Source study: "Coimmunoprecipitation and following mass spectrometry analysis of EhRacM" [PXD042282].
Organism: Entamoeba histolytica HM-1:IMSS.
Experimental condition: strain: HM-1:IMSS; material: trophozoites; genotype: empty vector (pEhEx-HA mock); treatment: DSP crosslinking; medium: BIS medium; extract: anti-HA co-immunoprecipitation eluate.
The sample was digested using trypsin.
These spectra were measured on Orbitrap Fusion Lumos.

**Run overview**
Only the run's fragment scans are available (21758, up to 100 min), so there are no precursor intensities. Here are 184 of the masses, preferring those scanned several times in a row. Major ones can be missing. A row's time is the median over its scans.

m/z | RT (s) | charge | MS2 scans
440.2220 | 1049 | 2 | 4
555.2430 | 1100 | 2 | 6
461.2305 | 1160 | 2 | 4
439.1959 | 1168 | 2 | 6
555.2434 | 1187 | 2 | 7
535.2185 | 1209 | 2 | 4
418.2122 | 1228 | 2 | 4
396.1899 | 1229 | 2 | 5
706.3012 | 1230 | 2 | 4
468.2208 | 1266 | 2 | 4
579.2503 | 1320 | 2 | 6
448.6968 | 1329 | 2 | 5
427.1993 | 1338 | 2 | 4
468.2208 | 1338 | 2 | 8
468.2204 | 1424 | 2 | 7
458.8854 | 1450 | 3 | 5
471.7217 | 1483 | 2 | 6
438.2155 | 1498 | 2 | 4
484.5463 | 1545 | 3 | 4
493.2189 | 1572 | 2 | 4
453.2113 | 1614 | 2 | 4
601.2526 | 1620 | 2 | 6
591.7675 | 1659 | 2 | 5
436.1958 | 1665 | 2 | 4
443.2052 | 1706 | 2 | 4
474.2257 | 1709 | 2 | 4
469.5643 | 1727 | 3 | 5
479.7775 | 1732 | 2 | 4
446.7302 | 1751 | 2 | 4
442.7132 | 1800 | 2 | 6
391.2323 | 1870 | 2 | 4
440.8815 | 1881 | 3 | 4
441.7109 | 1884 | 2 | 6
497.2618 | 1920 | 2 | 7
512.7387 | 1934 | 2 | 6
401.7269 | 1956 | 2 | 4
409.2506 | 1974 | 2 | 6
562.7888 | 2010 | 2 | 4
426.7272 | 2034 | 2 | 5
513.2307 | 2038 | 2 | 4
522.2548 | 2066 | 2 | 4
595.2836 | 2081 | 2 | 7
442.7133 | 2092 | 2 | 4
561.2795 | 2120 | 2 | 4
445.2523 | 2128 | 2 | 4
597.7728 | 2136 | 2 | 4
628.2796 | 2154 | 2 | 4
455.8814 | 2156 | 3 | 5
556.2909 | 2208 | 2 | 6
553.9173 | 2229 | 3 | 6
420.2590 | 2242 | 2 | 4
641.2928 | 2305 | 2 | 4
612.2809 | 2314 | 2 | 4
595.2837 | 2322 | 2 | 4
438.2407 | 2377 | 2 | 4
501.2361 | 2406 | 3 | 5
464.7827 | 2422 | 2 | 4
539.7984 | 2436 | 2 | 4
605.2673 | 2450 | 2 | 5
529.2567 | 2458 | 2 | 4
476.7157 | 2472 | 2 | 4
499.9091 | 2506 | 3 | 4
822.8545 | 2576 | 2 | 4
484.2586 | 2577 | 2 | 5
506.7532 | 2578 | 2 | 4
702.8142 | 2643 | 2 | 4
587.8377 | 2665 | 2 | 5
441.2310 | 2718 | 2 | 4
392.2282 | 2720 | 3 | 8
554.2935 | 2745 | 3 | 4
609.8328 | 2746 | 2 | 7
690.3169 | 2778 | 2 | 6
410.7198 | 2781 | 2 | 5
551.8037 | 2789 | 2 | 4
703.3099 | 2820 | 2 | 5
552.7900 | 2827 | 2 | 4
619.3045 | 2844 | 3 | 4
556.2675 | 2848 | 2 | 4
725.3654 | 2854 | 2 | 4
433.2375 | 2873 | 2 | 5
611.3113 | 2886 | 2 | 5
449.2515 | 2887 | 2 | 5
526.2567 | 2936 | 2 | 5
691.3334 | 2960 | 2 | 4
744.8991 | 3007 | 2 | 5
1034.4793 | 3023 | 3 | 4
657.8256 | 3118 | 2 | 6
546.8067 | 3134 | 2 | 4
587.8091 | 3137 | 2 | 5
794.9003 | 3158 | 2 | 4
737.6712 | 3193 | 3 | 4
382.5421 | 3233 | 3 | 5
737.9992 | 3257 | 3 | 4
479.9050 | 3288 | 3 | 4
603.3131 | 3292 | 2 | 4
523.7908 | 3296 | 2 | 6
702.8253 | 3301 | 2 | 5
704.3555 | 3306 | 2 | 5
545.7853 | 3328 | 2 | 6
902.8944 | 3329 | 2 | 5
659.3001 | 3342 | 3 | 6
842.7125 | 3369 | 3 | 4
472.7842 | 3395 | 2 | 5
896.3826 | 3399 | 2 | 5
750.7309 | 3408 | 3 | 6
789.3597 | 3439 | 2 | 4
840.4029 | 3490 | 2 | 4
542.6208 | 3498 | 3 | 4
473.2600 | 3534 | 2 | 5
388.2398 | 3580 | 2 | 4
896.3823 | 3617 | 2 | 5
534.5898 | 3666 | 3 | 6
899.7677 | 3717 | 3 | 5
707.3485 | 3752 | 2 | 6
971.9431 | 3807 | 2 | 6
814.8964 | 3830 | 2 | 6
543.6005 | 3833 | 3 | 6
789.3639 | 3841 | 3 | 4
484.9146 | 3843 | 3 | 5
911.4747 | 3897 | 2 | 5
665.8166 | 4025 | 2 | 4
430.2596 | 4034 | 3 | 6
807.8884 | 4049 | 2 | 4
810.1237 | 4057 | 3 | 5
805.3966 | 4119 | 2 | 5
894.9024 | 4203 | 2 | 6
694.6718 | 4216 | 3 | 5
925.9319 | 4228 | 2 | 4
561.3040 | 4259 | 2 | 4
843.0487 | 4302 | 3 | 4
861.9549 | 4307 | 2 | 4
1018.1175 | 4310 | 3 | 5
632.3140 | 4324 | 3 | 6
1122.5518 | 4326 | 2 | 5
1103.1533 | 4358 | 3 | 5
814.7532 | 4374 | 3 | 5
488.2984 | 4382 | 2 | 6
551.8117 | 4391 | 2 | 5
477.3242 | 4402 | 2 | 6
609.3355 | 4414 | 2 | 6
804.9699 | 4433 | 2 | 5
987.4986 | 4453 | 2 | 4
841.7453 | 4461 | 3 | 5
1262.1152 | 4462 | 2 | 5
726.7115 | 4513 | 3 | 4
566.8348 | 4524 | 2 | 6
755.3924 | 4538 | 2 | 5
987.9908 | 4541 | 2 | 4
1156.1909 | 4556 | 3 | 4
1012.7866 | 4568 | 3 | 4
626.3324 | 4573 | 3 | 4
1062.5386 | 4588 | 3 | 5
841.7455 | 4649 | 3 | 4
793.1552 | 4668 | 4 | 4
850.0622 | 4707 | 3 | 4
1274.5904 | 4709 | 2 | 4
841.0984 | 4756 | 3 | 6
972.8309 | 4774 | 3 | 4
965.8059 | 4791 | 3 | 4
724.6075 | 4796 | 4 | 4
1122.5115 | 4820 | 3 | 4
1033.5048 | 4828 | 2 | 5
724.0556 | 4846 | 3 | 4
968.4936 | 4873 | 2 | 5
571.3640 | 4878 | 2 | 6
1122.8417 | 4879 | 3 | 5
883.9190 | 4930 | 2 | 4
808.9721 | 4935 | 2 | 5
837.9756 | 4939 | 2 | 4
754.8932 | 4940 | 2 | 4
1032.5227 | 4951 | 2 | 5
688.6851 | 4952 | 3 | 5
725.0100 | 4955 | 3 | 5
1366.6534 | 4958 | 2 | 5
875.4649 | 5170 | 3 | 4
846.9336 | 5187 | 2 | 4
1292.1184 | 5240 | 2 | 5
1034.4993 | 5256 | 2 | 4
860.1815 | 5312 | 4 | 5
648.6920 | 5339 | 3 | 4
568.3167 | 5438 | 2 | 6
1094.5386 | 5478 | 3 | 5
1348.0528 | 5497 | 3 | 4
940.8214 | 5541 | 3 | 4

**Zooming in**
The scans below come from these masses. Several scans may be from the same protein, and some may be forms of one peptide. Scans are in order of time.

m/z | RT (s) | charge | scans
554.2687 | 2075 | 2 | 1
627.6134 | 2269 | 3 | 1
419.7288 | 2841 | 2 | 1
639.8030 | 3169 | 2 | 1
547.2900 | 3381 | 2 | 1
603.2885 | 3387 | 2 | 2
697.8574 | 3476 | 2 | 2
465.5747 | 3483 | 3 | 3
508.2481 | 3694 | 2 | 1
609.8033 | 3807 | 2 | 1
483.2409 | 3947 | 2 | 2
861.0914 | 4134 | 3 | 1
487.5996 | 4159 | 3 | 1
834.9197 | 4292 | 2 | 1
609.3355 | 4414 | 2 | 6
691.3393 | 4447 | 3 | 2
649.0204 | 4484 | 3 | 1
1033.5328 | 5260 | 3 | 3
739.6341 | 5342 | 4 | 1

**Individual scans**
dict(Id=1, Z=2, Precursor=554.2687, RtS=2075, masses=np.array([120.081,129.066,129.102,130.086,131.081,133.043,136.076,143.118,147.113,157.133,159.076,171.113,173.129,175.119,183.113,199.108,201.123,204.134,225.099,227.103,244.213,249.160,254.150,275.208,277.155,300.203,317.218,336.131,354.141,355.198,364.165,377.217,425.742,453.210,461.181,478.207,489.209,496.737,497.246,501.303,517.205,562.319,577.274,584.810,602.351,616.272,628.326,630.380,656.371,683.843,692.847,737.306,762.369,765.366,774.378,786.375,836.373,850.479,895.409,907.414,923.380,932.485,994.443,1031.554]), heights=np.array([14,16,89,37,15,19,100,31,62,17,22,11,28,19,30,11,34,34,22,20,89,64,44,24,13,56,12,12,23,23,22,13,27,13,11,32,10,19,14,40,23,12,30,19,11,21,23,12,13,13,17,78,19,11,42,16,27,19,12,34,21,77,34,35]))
Assignment: LSAVC[+57.0215]VNC[+57.0215]GK
Assignment confidence: 99%
Source protein: Thymidine kinase (EHI_177540, A0A8U0WPR2)
Identified fragments: 129.102 y1-H2O, 737.306 y6, 147.113 y1, 254.150 b3-H2O, 130.086 y1-NH3, 204.134 y2, 201.123 b2, 907.414 y8, 994.443 y9, 478.207 y4, 577.274 y5, 183.113 b2-H2O, 173.129 a2, 836.373 y7, 364.165 y3, 133.043 imm(C(cam)), 461.181 y4-NH3, 489.209 y9-NH3++
Probable co-eluting peptide: IYESHVGIC[+57.0215]TPEKK/3 at m/z 554.28, with 275.208 y2, 277.155 b2, 501.303 y4, 602.351 y5, 786.375 b7, 932.485 y8, 1031.554 y9

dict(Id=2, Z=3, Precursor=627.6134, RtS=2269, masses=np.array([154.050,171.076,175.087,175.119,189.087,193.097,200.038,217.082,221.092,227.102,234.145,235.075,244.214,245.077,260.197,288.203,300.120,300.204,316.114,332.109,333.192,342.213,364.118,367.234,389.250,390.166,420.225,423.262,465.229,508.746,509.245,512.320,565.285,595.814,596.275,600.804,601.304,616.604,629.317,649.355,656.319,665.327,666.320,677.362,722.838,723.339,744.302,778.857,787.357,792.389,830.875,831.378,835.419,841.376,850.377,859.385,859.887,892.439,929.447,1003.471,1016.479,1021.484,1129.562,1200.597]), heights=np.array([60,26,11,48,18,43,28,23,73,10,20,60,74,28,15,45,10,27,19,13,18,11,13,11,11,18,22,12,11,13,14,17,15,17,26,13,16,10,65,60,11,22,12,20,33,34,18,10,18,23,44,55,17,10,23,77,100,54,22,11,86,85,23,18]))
Assignment: YGSEDEAISHDKESWK
Assignment confidence: 99%
Source protein: Thymidine kinase (EHI_177540, A0A8U0WPR2)
Identified fragments: 859.887 y15++ 13C, 1016.479 y8, 859.385 y15++, 221.092 b2, 831.378 y14++ 13C, 830.875 y14++, 193.097 a2, 723.339 y12++ 13C, 722.838 y12++, 792.389 y6, 850.377 y15-H2O++, 1129.562 y9, 665.327 y11++, 929.447 y7, 420.225 y3, 677.362 y5, 316.114 internal DEA, 333.192 y2, 1200.597 y10, 787.357 y13++, 601.304 y10++ 13C, 565.285 y9++, 509.245 y8++ 13C, 600.804 y10++, 508.746 y8++, 332.109 internal SED, 656.319 y11-H2O++, 465.229 y7++
Probable co-eluting peptide: SM[+15.9949]EGGEPEYIK/2 at m/z 628.28, with 235.075 b2, 260.197 y2, 364.118 b3, 423.262 y3, 649.355 y5, 835.419 y7, 892.439 y8, 1021.484 y9

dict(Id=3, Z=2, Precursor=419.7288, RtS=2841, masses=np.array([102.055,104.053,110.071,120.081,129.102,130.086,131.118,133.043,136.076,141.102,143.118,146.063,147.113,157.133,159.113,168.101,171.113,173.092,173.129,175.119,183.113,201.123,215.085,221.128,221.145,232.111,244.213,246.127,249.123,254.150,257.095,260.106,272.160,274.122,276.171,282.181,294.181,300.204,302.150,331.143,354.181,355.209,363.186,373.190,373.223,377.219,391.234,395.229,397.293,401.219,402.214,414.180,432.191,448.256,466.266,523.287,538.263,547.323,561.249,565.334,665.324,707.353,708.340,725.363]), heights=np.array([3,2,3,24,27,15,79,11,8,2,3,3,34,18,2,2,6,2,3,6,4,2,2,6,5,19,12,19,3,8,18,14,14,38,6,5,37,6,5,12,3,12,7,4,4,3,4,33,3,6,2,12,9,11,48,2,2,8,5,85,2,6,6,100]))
Assignment: LC[+57.0215]VATFK
Assignment confidence: 99%
Source protein: Actinin-like protein, putative (EHI_164440, C4M1S6)
Identified fragments: 725.363 y6, 565.334 y5, 466.266 y4, 274.122 b2, 294.181 y2, 147.113 y1, 395.229 y3, 129.102 y1-H2O, 120.081 imm(F), 232.111 internal C[+57.0215]V-CO, 246.127 a2, 130.086 y1-NH3, 272.160 internal VAT, 260.106 internal C[+57.0215]V, 331.143 internal C[+57.0215]VA, 448.256 y4-H2O, 133.043 imm(C(cam)), 432.191 internal C[+57.0215]VAT, 254.150 internal VAT-H2O, 547.323 y5-H2O, 363.186 y6++, 171.113 internal VA, 707.353 y6-H2O, 276.171 y2-H2O, 708.340 y6-NH3, 221.128 internal TF-CO, 373.190 b3, 377.219 y3-H2O, 249.123 internal TF, 143.118 internal VA-CO, 354.181 y6-H2O++, 173.092 internal AT

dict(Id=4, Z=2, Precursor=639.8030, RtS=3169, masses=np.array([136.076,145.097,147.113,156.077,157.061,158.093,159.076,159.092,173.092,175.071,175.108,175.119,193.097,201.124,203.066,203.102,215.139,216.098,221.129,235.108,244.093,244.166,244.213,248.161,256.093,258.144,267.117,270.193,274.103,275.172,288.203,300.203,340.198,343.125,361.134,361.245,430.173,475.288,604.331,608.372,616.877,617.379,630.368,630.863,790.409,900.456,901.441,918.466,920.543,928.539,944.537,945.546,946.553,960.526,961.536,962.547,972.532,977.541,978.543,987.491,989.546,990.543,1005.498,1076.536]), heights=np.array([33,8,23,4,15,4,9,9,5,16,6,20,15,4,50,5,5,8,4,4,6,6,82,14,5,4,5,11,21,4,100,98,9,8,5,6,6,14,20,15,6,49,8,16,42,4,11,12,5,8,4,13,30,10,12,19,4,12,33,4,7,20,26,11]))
Assignment: SDASQWENLTK
Assignment confidence: 99%
Source protein: Chaperone binding protein (EHI_117820, C4LYW6)
Identified fragments: 203.066 b2, 790.409 y6, 1005.498 y8, 147.113 y1, 274.103 b3, 604.331 y5, 175.071 a2, 475.288 y4, 248.161 y2, 918.466 y7, 901.441 y7-NH3, 1076.536 y9, 159.092 imm(W), 343.125 b4-H2O, 361.245 y3, 430.173 internal WEN, 361.134 b4, 256.093 b3-H2O, 987.491 y8-H2O, 900.456 y7-H2O

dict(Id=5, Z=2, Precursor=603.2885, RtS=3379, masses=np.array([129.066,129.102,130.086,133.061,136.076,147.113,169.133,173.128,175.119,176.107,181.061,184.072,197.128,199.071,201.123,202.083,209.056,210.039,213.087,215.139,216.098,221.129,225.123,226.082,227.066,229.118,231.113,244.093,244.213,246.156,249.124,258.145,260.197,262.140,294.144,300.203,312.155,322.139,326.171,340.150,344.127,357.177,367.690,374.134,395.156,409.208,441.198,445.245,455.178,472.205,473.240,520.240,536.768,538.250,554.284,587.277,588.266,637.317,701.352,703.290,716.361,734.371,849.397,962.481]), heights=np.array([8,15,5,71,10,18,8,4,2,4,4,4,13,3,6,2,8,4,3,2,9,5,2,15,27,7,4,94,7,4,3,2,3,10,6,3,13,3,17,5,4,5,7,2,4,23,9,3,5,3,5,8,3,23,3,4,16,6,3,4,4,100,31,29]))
Assignment: DQLDPVEFDK
Assignment confidence: 99%
Source protein: Actinin-like protein, putative (EHI_164440, C4M1S6)
Identified fragments: 734.371 y6, 244.093 b2, 849.397 y7, 962.481 y8, 227.066 b2-NH3, 409.208 y3, 538.250 y4, 147.113 y1, 326.171 internal LDP, 588.266 internal PVEFD, 226.082 b2-H2O, 129.102 y1-H2O, 197.128 internal PV, 312.155 internal DPV, 262.140 y2, 216.098 a2, 441.198 internal DPVE, 169.133 internal PV-CO, 520.240 y4-H2O, 367.690 y6++, 229.118 internal LD, 637.317 y5, 201.123 internal LD-CO, 130.086 y1-NH3, 357.177 b3, 473.240 internal PVEF, 455.178 b4-NH3, 340.150 b3-NH3, 716.361 y6-H2O, 213.087 internal DP, 472.205 b4, 536.768 y9-H2O++

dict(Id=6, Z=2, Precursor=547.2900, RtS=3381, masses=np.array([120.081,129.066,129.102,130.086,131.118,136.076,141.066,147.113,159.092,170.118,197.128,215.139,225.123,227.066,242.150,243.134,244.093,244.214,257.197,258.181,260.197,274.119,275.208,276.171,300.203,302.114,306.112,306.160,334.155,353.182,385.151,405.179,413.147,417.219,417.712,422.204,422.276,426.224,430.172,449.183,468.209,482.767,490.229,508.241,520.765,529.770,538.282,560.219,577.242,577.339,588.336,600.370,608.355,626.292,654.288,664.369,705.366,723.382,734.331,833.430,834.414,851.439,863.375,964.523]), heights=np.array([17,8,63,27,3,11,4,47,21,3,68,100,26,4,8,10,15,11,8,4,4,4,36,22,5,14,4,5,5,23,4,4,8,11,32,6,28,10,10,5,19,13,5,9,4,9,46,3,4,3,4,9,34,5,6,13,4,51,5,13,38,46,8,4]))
Assignment: ELQDWFKK
Assignment confidence: 99%
Source protein: Actinin-like protein, putative (EHI_164440, C4M1S6)
Identified fragments: 215.139 a2, 129.102 y1-H2O, 723.382 y5, 147.113 y1, 538.282 parent-H2O++, 851.439 y6, 834.414 y6-NH3, 275.208 y2, 608.355 y4, 417.712 y6-NH3++, 422.276 y3, 130.086 y1-NH3, 225.123 b2-H2O, 353.182 b3-H2O, 276.171 internal FK, 159.092 imm(W), 468.209 b4-H2O, 120.081 imm(F), 244.093 internal QD, 302.114 internal DW, 482.767 y7++, 833.430 y6-H2O, 417.219 y6-H2O++, 430.172 internal QDW, 243.134 b2, 426.224 y6++, 242.150 internal LQ, 257.197 y2-H2O, 654.288 b5-H2O, 449.183 internal DWF, 334.155 internal WF, 306.160 internal WF-CO, 577.242 internal QDWF, 705.366 y5-H2O, 258.181 y2-NH3, 964.523 y7, 274.119 internal DW-CO

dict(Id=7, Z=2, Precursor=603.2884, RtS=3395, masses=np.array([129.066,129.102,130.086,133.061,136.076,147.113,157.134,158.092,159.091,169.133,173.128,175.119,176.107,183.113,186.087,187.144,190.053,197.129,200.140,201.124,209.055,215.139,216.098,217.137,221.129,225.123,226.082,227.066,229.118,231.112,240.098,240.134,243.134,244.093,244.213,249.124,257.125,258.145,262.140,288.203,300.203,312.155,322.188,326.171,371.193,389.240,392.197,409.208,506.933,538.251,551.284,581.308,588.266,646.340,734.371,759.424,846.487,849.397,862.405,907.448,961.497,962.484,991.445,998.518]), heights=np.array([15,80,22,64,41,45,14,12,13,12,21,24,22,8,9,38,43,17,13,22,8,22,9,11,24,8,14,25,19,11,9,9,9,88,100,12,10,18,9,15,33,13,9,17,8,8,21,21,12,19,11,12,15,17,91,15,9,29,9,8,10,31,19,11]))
The same precursor as scan 5 and at about the same time. Shared peaks include that scan's b2, y1, y2, y3, y4, y6, y7 and y8.
Assignment: DQLDPVEFDK
Assignment confidence: 99%
Source protein: Actinin-like protein, putative (EHI_164440, C4M1S6)
Identified fragments: 734.371 y6, 244.093 b2, 129.102 y1-H2O, 147.113 y1, 962.484 y8, 849.397 y7, 227.066 b2-NH3, 130.086 y1-NH3, 409.208 y3, 538.251 y4, 326.171 internal LDP, 588.266 internal PVEFD, 226.082 b2-H2O, 312.155 internal DPV, 216.098 a2, 262.140 y2

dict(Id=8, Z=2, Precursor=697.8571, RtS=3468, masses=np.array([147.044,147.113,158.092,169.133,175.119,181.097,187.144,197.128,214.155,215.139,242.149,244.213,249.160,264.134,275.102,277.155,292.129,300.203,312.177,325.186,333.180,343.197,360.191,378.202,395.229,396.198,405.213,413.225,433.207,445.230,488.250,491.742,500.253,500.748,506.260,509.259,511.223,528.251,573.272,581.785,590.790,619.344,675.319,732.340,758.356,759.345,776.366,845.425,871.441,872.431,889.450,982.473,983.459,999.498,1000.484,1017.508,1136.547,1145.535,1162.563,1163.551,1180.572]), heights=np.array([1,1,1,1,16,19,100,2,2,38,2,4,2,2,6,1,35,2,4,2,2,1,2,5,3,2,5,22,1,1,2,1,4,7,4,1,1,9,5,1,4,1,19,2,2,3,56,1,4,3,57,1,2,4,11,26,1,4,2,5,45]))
Assignment: TIYQLTFDTHR
Assignment confidence: 99%
Source protein: Actinin-like protein, putative (EHI_164440, C4M1S6)
Identified fragments: 187.144 a2, 889.450 y7, 776.366 y6, 1180.572 y9, 215.139 b2, 292.129 internal YQ, 1017.508 y8, 413.225 y3, 675.319 y5, 175.119 y1, 1000.484 y8-NH3, 528.251 y4, 500.748 y8-NH3++, 378.202 b3, 405.213 internal IYQ, 1163.551 y9-NH3, 312.177 y2, 506.260 b4, 590.790 y9++, 500.253 y8-H2O++, 871.441 y7-H2O, 999.498 y8-H2O, 872.431 y7-NH3, 759.345 y6-NH3, 488.250 b4-H2O, 360.191 b3-H2O, 214.155 internal QL-CO, 242.149 internal QL, 758.356 y6-H2O, 264.134 internal YQ-CO, 249.160 internal IY-CO, 1162.563 y9-H2O, 396.198 y3-NH3, 197.128 b2-H2O, 325.186 internal QLT-H2O, 277.155 internal IY, 511.223 y4-NH3, 619.344 b5, 445.230 y7++, 581.785 y9-H2O++, 509.259 y8++, 343.197 internal QLT, 158.092 y1-NH3

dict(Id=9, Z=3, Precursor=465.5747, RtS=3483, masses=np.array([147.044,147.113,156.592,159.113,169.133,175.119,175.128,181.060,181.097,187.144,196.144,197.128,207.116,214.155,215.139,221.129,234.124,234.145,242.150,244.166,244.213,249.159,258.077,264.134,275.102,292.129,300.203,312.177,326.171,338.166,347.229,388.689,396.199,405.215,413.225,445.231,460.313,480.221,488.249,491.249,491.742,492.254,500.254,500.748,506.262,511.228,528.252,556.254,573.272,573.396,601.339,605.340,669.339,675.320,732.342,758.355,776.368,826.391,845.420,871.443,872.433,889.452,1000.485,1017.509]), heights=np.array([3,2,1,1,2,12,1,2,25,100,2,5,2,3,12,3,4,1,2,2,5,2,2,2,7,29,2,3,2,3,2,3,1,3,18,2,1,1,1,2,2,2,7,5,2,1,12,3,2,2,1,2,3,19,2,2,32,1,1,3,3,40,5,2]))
The same neutral mass as scan 8, at another charge and at about the same time. The peaks in common include scan 8's y2, y3, y4, y5, y6, y7, y7++ and y8.
Assignment: TIYQLTFDTHR
Assignment confidence: 99%
Source protein: Actinin-like protein, putative (EHI_164440, C4M1S6)
Identified fragments: 187.144 a2, 889.452 y7, 776.368 y6, 292.129 internal YQ, 675.320 y5, 413.225 y3, 528.252 y4, 215.139 b2, 175.119 y1, 500.254 y8-H2O++, 197.128 b2-H2O, 500.748 y8-NH3++, 1000.485 y8-NH3, 312.177 y2, 214.155 internal QL-CO, 405.215 internal IYQ, 871.443 y7-H2O, 872.433 y7-NH3, 338.166 y5++, 388.689 y6++, 1017.509 y8, 758.355 y6-H2O, 264.134 internal YQ-CO, 207.116 y3++, 506.262 b4, 242.150 internal QL, 445.231 y7++, 488.249 b4-H2O, 601.339 b5-H2O, 156.592 y2++, 511.228 y4-NH3, 396.199 y3-NH3

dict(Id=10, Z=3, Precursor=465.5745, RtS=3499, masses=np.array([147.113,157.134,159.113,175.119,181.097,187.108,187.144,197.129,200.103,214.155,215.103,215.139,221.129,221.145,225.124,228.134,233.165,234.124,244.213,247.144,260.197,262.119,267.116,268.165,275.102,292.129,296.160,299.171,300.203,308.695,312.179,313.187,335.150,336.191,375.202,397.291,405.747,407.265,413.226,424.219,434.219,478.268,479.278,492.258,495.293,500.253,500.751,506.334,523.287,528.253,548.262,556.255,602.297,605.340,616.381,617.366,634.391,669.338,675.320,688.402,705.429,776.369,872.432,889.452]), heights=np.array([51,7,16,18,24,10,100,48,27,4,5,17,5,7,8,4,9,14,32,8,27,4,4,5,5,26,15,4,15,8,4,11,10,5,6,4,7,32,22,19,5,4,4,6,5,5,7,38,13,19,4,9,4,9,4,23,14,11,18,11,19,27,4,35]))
Same precursor as scan 9 and at about the same time. The peaks in common include that scan's b2, y1, y2, y3, y4, y5, y6 and y7.
Assignment: TIYQLTFDTHR
Assignment confidence: 99%
Source protein: Actinin-like protein, putative (EHI_164440, C4M1S6)
Identified fragments: 187.144 a2, 197.129 b2-H2O, 889.452 y7, 776.369 y6, 413.226 y3, 528.253 y4, 675.320 y5, 175.119 y1, 215.139 b2, 500.751 y8-NH3++, 500.253 y8-H2O++, 872.432 y7-NH3, 312.179 y2

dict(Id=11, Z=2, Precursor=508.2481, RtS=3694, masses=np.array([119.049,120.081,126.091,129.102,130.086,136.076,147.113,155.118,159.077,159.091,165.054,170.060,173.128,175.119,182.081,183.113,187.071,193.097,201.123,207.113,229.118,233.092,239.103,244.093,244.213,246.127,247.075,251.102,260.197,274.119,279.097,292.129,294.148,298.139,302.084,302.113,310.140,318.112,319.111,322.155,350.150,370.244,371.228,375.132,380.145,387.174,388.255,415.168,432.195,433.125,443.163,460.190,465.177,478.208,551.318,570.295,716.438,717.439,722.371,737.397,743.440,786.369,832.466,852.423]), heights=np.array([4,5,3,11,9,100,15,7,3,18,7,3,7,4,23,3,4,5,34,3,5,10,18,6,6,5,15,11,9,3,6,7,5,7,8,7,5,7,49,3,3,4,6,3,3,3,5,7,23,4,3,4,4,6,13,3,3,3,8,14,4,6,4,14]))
Assignment: YDWYQLK
Assignment confidence: 99%
Source protein: Chaperone binding protein (EHI_117820, C4LYW6)
Identified fragments: 136.076 imm(Y), 159.091 imm(W), 147.113 y1, 737.397 y5, 852.423 y6, 551.318 y4, 129.102 y1-H2O, 251.102 a2, 130.086 y1-NH3, 260.197 y2, 279.097 b2, 371.228 y3-NH3, 478.208 internal WYQ, 388.255 y3, 370.244 y3-H2O, 465.177 b3

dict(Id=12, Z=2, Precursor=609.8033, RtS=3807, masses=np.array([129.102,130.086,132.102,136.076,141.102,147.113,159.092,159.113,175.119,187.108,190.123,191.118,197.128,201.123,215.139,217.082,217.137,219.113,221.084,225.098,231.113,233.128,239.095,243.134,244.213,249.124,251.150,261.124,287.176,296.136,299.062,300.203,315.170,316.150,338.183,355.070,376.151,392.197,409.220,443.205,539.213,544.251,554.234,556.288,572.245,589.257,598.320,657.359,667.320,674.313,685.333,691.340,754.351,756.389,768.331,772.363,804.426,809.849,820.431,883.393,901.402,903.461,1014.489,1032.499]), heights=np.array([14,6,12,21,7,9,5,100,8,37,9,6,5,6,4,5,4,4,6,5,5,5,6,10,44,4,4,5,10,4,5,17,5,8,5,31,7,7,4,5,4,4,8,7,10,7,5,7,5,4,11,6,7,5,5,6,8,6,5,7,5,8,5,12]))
Assignment: SVEFASHISEL
Assignment confidence: 99%
Source protein: Thymidine kinase (EHI_177540, A0A8U0WPR2)
Identified fragments: 159.113 a2, 187.108 b2, 1032.499 y9, 132.102 y1, 243.134 y2-H2O, 316.150 b3, 903.461 y8, 756.389 y7, 1014.489 y9-H2O, 598.320 y5, 338.183 internal SHI, 443.205 internal FASH, 296.136 internal ASH, 409.220 internal ASHI, 544.251 b10++

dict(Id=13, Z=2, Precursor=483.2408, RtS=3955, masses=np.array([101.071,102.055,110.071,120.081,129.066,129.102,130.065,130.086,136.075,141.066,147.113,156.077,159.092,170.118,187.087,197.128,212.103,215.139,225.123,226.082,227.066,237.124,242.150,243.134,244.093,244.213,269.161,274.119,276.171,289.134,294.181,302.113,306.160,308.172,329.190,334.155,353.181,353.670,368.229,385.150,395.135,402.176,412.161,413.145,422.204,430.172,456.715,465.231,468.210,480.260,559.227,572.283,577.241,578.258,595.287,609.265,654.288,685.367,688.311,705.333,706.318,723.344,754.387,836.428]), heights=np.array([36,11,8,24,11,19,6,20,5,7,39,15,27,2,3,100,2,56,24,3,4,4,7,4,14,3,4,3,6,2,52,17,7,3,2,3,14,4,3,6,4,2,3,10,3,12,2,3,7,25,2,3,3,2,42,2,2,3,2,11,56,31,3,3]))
Against scan 6, the neutral mass is about 128.10 Da lighter. The peaks in common include that scan's b2 and y1. Moved by the same mass: scan 6's y3 to 294.181 (y2 here), y4 to 480.260 (y3 here), y5 to 595.287 (y4 here), y6 to 723.344 (y5 here), y7 to 836.428 (y6 here).
Assignment: ELQDWFK
Assignment confidence: 99%
Source protein: Actinin-like protein, putative (EHI_164440, C4M1S6)
Identified fragments: 215.139 a2, 706.318 y5-NH3, 294.181 y2, 595.287 y4, 147.113 y1, 101.071 imm(Q), 723.344 y5, 159.092 imm(W), 480.260 y3, 225.123 b2-H2O, 120.081 imm(F), 130.086 y1-NH3, 129.102 y1-H2O, 302.113 internal DW, 353.181 b3-H2O, 244.093 internal QD, 430.172 internal QDW, 102.055 a1, 705.333 y5-H2O, 468.210 b4-H2O, 242.150 internal LQ, 306.160 internal WF-CO, 276.171 y2-H2O, 243.134 b2, 274.119 internal DW-CO, 836.428 y6, 334.155 internal WF, 577.241 internal QDWF, 578.258 y4-NH3, 654.288 b5-H2O

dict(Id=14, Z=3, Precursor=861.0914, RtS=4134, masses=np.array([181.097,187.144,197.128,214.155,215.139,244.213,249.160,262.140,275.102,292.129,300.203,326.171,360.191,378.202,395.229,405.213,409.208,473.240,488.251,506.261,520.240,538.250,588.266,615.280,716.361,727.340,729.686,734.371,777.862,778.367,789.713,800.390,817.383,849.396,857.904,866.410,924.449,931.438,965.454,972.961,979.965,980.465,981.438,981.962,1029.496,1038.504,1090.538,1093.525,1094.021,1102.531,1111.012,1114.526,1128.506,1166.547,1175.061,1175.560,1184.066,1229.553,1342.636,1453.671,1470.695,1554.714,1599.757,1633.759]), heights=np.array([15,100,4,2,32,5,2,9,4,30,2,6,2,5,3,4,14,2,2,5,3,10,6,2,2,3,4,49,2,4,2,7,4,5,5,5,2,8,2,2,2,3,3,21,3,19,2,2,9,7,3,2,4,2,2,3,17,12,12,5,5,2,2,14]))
Compared with scan 9, the neutral mass is about 1186.55 Da heavier. The peaks in common include that scan's b2 and b4. Shifted by that mass, divided by the ion's charge: that scan's y3++ to 800.390 (y13++ here), y5++ to 931.438 (y15++ here), y6++ to 981.962 (y16++ here), y7++ to 1038.504 (y17++ here).
Assignment: TIYQLTFDTHRDQLDPVEFDK
Assignment confidence: 99%
Source protein: Actinin-like protein, putative (EHI_164440, C4M1S6)
Identified fragments: 187.144 a2, 734.371 y6, 215.139 b2, 292.129 internal YQ, 981.962 y16++, 1038.504 y17++, 1184.066 y19++, 409.208 y3, 538.250 y4, 1094.021 y18-NH3++, 262.140 y2, 931.438 y15++, 1102.531 y18++, 800.390 y13++, 588.266 internal PVEFD, 326.171 internal LDP, 378.202 b3, 849.396 y7, 506.261 b4, 857.904 y14++, 405.213 internal IYQ, 197.128 b2-H2O, 1029.496 y17-H2O++, 520.240 y4-H2O, 1175.560 y19-NH3++, 716.361 y6-H2O, 488.251 b4-H2O, 1090.538 y9, 473.240 internal PVEF, 965.454 b8-NH3, 1093.525 y18-H2O++, 789.713 y19+++, 924.449 b15++, 360.191 b3-H2O, 1175.061 y19-H2O++

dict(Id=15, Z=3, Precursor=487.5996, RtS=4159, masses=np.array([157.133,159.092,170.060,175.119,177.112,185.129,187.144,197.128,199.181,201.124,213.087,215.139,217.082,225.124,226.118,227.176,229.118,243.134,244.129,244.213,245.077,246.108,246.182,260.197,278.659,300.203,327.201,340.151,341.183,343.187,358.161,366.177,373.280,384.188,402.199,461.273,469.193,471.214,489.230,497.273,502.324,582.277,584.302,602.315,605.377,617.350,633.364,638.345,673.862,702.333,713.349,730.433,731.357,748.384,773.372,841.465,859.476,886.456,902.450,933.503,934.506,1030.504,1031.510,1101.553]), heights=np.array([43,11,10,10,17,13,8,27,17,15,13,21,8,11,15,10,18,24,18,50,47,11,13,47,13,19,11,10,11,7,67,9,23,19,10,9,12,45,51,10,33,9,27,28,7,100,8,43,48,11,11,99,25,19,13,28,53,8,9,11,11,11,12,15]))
Assignment: DKSGTLELDELLK
Assignment confidence: 99%
Source protein: Actinin-like protein, putative (EHI_164440, C4M1S6)
Identified fragments: 617.350 y5, 730.433 y6, 358.161 internal ELD, 859.476 y7, 489.230 b5, 260.197 y2, 245.077 internal DE, 502.324 y4, 602.315 b6, 841.465 y7-H2O, 197.128 internal TL-H2O, 584.302 b6-H2O, 731.357 b7, 243.134 internal LE, 373.280 y3, 215.139 internal TL, 229.118 internal LD, 244.129 b2, 199.181 internal LL-CO, 226.118 b2-H2O, 201.124 internal LD-CO, 713.349 b7-H2O, 225.124 internal LE-H2O, 246.108 internal SGT, 227.176 internal LL, 340.151 internal ELD-H2O, 217.082 internal DE-CO, 187.144 y3++

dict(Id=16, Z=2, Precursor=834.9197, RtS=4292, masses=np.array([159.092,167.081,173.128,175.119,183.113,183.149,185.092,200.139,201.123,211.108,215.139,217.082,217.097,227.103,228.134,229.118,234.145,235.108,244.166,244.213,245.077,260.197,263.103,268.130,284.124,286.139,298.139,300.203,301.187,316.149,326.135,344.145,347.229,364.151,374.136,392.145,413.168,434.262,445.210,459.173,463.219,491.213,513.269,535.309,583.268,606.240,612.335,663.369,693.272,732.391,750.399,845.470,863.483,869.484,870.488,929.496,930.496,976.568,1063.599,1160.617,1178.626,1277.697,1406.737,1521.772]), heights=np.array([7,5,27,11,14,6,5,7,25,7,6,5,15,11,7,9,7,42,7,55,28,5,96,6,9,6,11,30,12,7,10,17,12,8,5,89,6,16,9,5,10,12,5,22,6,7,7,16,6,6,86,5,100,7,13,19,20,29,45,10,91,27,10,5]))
Assignment: FDEVDSIISQTSSLK
Assignment confidence: 99%
Source protein: Axoneme associated protein (EHI_114140, C4M421)
Identified fragments: 863.483 y8, 263.103 b2, 1178.626 y11, 392.145 b3, 750.399 y7, 1063.599 y10, 235.108 a2, 976.568 y9, 245.077 internal DE, 1277.697 y12, 173.128 internal SI-CO, 201.123 internal SI, 535.309 y5, 344.145 internal DEV, 663.369 y6, 434.262 y4, 183.113 internal SI-H2O, 347.229 y3, 491.213 b4, 298.139 internal DSI-H2O, 1406.737 y13, 1160.617 y11-H2O, 463.219 a4, 326.135 internal DEV-H2O, 229.118 internal EV, 364.151 a3, 606.240 b5, 316.149 internal DSI, 211.108 internal EV-H2O, 732.391 y7-H2O, 693.272 b6, 217.082 internal DE-CO, 374.136 b3-H2O, 260.197 y2, 1521.772 y14, 845.470 y8-H2O, 459.173 internal DEVD

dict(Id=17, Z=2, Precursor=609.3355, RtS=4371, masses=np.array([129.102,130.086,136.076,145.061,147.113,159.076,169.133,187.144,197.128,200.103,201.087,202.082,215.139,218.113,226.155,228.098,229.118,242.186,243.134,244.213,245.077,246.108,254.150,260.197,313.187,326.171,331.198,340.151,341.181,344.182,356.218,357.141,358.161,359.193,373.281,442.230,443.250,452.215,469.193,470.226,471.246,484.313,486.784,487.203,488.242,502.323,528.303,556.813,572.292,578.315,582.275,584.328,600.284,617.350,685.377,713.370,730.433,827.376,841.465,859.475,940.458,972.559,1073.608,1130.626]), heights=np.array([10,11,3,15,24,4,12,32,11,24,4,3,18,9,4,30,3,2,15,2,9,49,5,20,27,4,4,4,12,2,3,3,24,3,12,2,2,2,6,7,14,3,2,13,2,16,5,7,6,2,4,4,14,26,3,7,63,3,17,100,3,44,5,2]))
Compared with scan 15, the neutral mass is about 243.12 Da lighter. Shared peaks include scan 15's y2, y3, y4, y5, y6 and y7. Moved by the same mass: that scan's b5 to 246.108 (b3 here), b6 to 359.193 (b4 here).
Assignment: SGTLELDELLK
Assignment confidence: 99%
Source protein: Actinin-like protein, putative (EHI_164440, C4M1S6)
Identified fragments: 859.475 y7, 730.433 y6, 246.108 b3, 972.559 y8, 187.144 internal TL-CO, 228.098 b3-H2O, 617.350 y5, 147.113 y1, 358.161 internal ELD, 260.197 y2, 215.139 internal TL, 841.465 y7-H2O, 502.323 y4, 145.061 b2, 243.134 internal LE, 471.246 internal LELD, 487.203 internal ELDE, 373.281 y3, 341.181 b4-H2O, 130.086 y1-NH3, 197.128 internal TL-H2O, 129.102 y1-H2O, 245.077 internal DE, 218.113 a3, 470.226 b5-H2O, 556.813 y10-H2O++, 528.303 y9-H2O++, 1073.608 y9, 159.076 internal GT, 340.151 internal ELD-H2O, 331.198 a4, 326.171 internal TLE-H2O, 827.376 b8-H2O, 356.218 internal LEL, 359.193 b4, 229.118 internal LD, 484.313 y4-H2O, 940.458 b9-H2O, 344.182 internal TLE, 242.186 y2-H2O, 486.784 y8++, 1130.626 y10

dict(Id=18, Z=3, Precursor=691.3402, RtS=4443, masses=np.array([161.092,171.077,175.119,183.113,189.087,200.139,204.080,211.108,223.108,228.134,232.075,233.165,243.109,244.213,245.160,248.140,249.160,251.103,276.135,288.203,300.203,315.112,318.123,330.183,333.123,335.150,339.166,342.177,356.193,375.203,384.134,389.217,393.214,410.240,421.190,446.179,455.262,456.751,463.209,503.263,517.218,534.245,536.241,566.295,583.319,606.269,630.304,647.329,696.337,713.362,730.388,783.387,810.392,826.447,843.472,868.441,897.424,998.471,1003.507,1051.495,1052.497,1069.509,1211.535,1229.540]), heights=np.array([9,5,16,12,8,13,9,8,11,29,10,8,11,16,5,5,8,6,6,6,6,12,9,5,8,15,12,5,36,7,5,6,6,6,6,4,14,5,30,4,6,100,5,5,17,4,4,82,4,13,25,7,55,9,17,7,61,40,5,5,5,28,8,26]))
Assignment: LNQVQFIC[+57.0215]ATSYLAQC[+57.0215]R
Assignment confidence: 99%
Source protein: Actinin-like protein, putative (EHI_164440, C4M1S6)
Identified fragments: 534.245 y4, 647.329 y5, 897.424 y7, 810.392 y6, 998.471 y8, 356.193 b3, 463.209 y3, 228.134 b2, 1069.509 y9, 1229.540 y10, 730.388 b6, 583.319 b5, 843.472 b7, 175.119 y1, 335.150 y2, 455.262 b4, 713.362 b6-NH3, 200.139 a2, 315.112 internal C[+57.0215]AT-H2O, 339.166 b3-NH3, 243.109 internal NQ, 223.108 internal SY-CO, 232.075 internal C[+57.0215]A, 826.447 b7-NH3, 161.092 internal TS-CO, 204.080 internal C[+57.0215]A-CO, 318.123 y2-NH3, 189.087 internal TS, 333.123 internal C[+57.0215]AT, 211.108 b2-NH3, 1211.535 y10-H2O, 375.203 internal VQF, 517.218 y4-NH3, 276.135 internal QF, 421.190 internal FIC[+57.0215], 251.103 internal SY, 389.217 internal QFI, 1052.497 y9-H2O 13C, 1051.495 y9-H2O, 342.177 internal NQV, 171.077 internal TS-H2O, 566.295 b5-NH3, 1003.507 b8, 248.140 internal QF-CO, 446.179 y3-NH3, 630.304 y5-NH3, 606.269 y10-H2O++, 503.263 internal QVQF

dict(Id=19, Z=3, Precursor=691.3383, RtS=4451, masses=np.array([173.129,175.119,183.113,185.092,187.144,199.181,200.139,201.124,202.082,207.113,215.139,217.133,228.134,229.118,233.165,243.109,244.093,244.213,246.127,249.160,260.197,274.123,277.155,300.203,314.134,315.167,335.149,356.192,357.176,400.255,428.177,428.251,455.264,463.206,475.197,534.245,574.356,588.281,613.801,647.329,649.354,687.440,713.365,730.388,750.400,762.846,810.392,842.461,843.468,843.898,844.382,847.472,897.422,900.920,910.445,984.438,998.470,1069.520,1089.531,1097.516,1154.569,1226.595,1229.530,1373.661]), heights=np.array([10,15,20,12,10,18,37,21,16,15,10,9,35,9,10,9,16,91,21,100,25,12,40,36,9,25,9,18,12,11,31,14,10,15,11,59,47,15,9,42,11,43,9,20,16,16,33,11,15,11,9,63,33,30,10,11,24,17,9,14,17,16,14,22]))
Same precursor as scan 18 and at about the same time. Recurring here: that scan's y2, y3, y4, y5, y6, y7, y8 and y10.
Assignment: LNQVQFIC[+57.0215]ATSYLAQC[+57.0215]R
Assignment confidence: 99%
Source protein: Actinin-like protein, putative (EHI_164440, C4M1S6)
Identified fragments: 534.245 y4, 647.329 y5, 200.139 a2, 228.134 b2, 897.422 y7, 810.392 y6, 998.470 y8, 730.388 b6, 356.192 b3, 175.119 y1, 843.468 b7, 463.206 y3, 1229.530 y10, 455.264 b4, 335.149 y2, 713.365 b6-NH3

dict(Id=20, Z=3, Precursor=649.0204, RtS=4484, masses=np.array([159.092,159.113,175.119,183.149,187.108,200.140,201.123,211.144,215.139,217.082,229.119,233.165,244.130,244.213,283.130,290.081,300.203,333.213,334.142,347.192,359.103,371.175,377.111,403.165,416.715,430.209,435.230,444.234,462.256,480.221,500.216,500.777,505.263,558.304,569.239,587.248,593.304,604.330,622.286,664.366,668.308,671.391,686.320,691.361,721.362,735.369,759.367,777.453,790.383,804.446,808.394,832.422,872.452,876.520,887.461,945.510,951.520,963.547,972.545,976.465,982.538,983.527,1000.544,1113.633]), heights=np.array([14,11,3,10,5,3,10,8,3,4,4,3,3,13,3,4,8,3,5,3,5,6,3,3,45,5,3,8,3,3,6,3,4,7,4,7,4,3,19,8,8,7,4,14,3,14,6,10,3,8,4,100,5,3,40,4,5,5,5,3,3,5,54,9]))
Assignment: KPFGQITDLIPLC[+57.0215]ESVK
Assignment confidence: 99%
Source protein: Thymidine kinase (EHI_177540, A0A8U0WPR2)
Identified fragments: 832.422 y7, 1000.544 b9, 416.715 y7++, 887.461 b8, 622.286 y5, 735.369 y6, 159.113 internal SV-CO, 201.123 internal DL-CO, 183.149 internal IP-CO, 1113.633 b10, 211.144 internal IP, 444.234 b8++, 558.304 b5, 587.248 internal PLC[+57.0215]ES, 671.391 b6, 371.175 internal PLC[+57.0215], 500.216 internal PLC[+57.0215]E, 187.108 internal SV, 972.545 a9, 430.209 internal PFGQ, 983.527 b9-NH3, 359.103 internal C[+57.0215]ES-H2O, 945.510 y8, 686.320 internal PLC[+57.0215]ESV, 290.081 internal C[+57.0215]E, 229.119 internal DL, 217.082 internal TD, 982.538 b9-H2O, 500.777 b9++, 403.165 internal LC[+57.0215]E, 333.213 y3, 435.230 b8-H2O++, 462.256 y4, 377.111 internal C[+57.0215]ES, 215.139 internal IT

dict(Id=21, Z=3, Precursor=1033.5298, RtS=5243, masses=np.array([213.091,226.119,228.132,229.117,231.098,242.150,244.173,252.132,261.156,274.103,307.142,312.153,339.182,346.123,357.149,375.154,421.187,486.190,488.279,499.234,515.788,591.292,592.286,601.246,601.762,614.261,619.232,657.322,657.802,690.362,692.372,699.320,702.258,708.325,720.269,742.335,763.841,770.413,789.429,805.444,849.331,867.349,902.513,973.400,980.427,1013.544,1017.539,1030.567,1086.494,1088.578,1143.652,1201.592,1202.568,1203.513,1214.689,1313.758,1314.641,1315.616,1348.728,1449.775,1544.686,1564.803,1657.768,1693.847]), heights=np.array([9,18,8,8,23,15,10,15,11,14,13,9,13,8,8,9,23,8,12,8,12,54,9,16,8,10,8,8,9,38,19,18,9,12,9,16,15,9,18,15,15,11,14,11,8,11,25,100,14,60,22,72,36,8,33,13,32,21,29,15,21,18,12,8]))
Assignment: HFDVDQSGSLDITELQVALPQLGFNLNK
Assignment confidence: 99%
Source protein: Actinin-like protein, putative (EHI_164440, C4M1S6)
Identified fragments: 1030.567 y9, 1214.689 y11, 1143.652 y10, 1544.686 b14, 692.372 y6, 699.320 b13-H2O++, 763.841 b14-H2O++, 1086.494 b10, 1313.758 y12, 708.325 b13++, 1657.768 b15, 488.279 y4, 515.788 y9++, 261.156 y2, 973.400 b9, 1013.544 y9-NH3, 614.261 b5, 657.802 b12++, 499.234 b4
Probable co-eluting peptide: SGETEDTFIADLVVGLNC[+57.0215]K/2 at m/z 1034.50, with 274.103 b3, 307.142 y2, 375.154 b4, 421.187 y3, 591.292 y5, 690.362 y6, 720.269 b7, 789.429 y7, 902.513 y8, 980.427 b9, 1017.539 y9, 1088.578 y10, 1348.728 y12, 1449.775 y13, 1564.803 y14, 1693.847 y15

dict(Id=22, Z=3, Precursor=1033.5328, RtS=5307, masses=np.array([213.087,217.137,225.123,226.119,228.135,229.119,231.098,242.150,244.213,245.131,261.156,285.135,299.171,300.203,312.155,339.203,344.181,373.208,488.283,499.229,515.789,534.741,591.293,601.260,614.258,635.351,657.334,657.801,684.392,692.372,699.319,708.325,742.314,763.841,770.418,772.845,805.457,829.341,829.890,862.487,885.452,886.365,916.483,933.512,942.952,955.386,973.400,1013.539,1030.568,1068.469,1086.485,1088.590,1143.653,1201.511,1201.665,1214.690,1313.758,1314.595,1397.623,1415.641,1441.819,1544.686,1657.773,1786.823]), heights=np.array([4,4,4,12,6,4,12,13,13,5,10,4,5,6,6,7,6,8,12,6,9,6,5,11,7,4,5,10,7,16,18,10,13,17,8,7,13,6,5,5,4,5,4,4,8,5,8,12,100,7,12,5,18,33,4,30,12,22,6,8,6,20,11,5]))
Same precursor as scan 21. Shared peaks include scan 21's y2, y4, y6, y9, y9++, y10, y11 and y12.
Assignment: HFDVDQSGSLDITELQVALPQLGFNLNK
Assignment confidence: 99%
Source protein: Actinin-like protein, putative (EHI_164440, C4M1S6)
Identified fragments: 1030.568 y9, 1201.511 b11, 1214.690 y11, 1314.595 b12, 1544.686 b14, 699.319 b13-H2O++, 1143.653 y10, 763.841 b14-H2O++, 692.372 y6, 742.314 b6, 242.150 internal LQ, 805.457 y7, 226.119 internal PQ, 231.098 internal TE, 1086.485 b10, 1313.758 y12, 1013.539 y9-NH3, 488.283 y4, 1657.773 b15, 601.260 b11++, 708.325 b13++, 261.156 y2, 657.801 b12++, 515.789 y9++, 1415.641 b13, 973.400 b9, 942.952 b17++, 614.258 b5, 339.203 internal LPQ, 1068.469 b10-H2O, 772.845 b14++, 829.341 b7, 228.135 internal QV, 499.229 b4, 344.181 internal ITE, 534.741 b10-H2O++, 1397.623 b13-H2O, 1441.819 y13, 657.334 internal PQLGFN, 299.171 internal QVA, 955.386 b9-H2O, 886.365 b8, 933.512 y8, 285.135 b2, 229.119 internal LD, 635.351 y5, 916.483 y8-NH3, 213.087 internal TE-H2O

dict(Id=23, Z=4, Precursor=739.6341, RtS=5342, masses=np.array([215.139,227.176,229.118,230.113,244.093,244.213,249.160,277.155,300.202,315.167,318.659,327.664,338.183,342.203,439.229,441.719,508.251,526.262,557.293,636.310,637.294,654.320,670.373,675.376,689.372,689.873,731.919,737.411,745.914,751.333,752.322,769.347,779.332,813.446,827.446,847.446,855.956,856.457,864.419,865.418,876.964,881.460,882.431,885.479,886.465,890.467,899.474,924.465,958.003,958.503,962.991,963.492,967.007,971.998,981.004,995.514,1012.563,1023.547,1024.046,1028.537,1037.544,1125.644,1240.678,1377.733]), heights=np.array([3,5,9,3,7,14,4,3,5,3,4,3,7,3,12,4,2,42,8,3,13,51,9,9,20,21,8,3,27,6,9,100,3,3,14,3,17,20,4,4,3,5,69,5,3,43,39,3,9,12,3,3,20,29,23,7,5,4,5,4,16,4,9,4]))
Assignment: KGEEILTQIIDHLYGSYIIDQSTYR
Assignment confidence: 99%
Source protein: Chaperone binding protein (EHI_117820, C4LYW6)
Identified fragments: 769.347 y6, 882.431 y7, 654.320 y5, 890.467 b16-H2O++, 526.262 y4, 971.998 b17-H2O++, 745.914 b13++, 981.004 b17++, 689.873 b12++ 13C, 689.372 b12++, 856.457 b15++ 13C, 855.956 b15++, 1037.544 b18++, 827.446 b14++, 637.294 y5-NH3, 439.229 y3, 752.322 y6-NH3, 1240.678 b11, 670.373 b6, 229.118 internal ID, 557.293 b5, 995.514 y8, 338.183 y2, 244.093 internal DQ, 751.333 y6-H2O, 227.176 internal IL, 1012.563 b9, 865.418 y7-H2O 13C, 1125.644 b10, 864.419 y7-H2O, 249.160 internal LY-CO, 318.659 y5-H2O++, 1377.733 b12, 441.719 y7++, 1028.537 b18-H2O++, 327.664 y5++, 636.310 y5-H2O, 215.139 internal LT, 847.446 b15-NH3++, 342.203 internal IID, 277.155 internal LY, 315.167 b3, 230.113 internal TQ, 508.251 y4-H2O

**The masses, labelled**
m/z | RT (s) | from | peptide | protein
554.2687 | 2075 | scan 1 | LSAVC[+57.0215]VNC[+57.0215]GK | Thymidine kinase (A0A8U0WPR2)
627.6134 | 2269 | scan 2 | YGSEDEAISHDKESWK | Thymidine kinase (A0A8U0WPR2)
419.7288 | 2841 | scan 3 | LC[+57.0215]VATFK | Actinin-like protein, putative (C4M1S6)
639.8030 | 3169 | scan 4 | SDASQWENLTK | Chaperone binding protein (C4LYW6)
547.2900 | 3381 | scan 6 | ELQDWFKK | Actinin-like protein, putative (C4M1S6)
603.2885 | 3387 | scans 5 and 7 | DQLDPVEFDK | Actinin-like protein, putative (C4M1S6)
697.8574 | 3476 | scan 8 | TIYQLTFDTHR | Actinin-like protein, putative (C4M1S6)
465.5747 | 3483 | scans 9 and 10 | TIYQLTFDTHR | Actinin-like protein, putative (C4M1S6)
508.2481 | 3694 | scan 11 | YDWYQLK | Chaperone binding protein (C4LYW6)
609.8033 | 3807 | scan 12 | SVEFASHISEL | Thymidine kinase (A0A8U0WPR2)
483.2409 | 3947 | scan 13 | ELQDWFK | Actinin-like protein, putative (C4M1S6)
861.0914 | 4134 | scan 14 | TIYQLTFDTHRDQLDPVEFDK | Actinin-like protein, putative (C4M1S6)
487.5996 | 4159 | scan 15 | DKSGTLELDELLK | Actinin-like protein, putative (C4M1S6)
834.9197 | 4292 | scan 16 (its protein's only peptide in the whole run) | FDEVDSIISQTSSLK | Axoneme associated protein (C4M421) (rests on one peptide)
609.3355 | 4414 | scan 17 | SGTLELDELLK | Actinin-like protein, putative (C4M1S6)
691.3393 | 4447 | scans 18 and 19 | LNQVQFIC[+57.0215]ATSYLAQC[+57.0215]R | Actinin-like protein, putative (C4M1S6)
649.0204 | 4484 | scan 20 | KPFGQITDLIPLC[+57.0215]ESVK | Thymidine kinase (A0A8U0WPR2)
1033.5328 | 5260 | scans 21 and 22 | HFDVDQSGSLDITELQVALPQLGFNLNK | Actinin-like protein, putative (C4M1S6)
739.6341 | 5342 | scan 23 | KGEEILTQIIDHLYGSYIIDQSTYR | Chaperone binding protein (C4LYW6)

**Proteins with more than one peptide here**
- Scans 1, 2, 12 and 20: 4 peptides of Thymidine kinase (EHI_177540, A0A8U0WPR2). These scans cover residues 66-81, 138-154, 156-165 and 208-218 of its 218 residues.
- Scans 3, 5, 6, 7, 8, 9, 10, 13, 14, 15, 17, 18, 19, 21 and 22: 10 peptides of Actinin-like protein, putative (EHI_164440, C4M1S6). These scans cover residues 357-364, 368-380, 423-457 and 476-513 of its 522 residues.
- Scans 4, 11 and 23: 3 peptides of Chaperone binding protein (EHI_117820, C4LYW6). These scans cover residues 5-11, 43-67 and 80-90 of its 187 residues.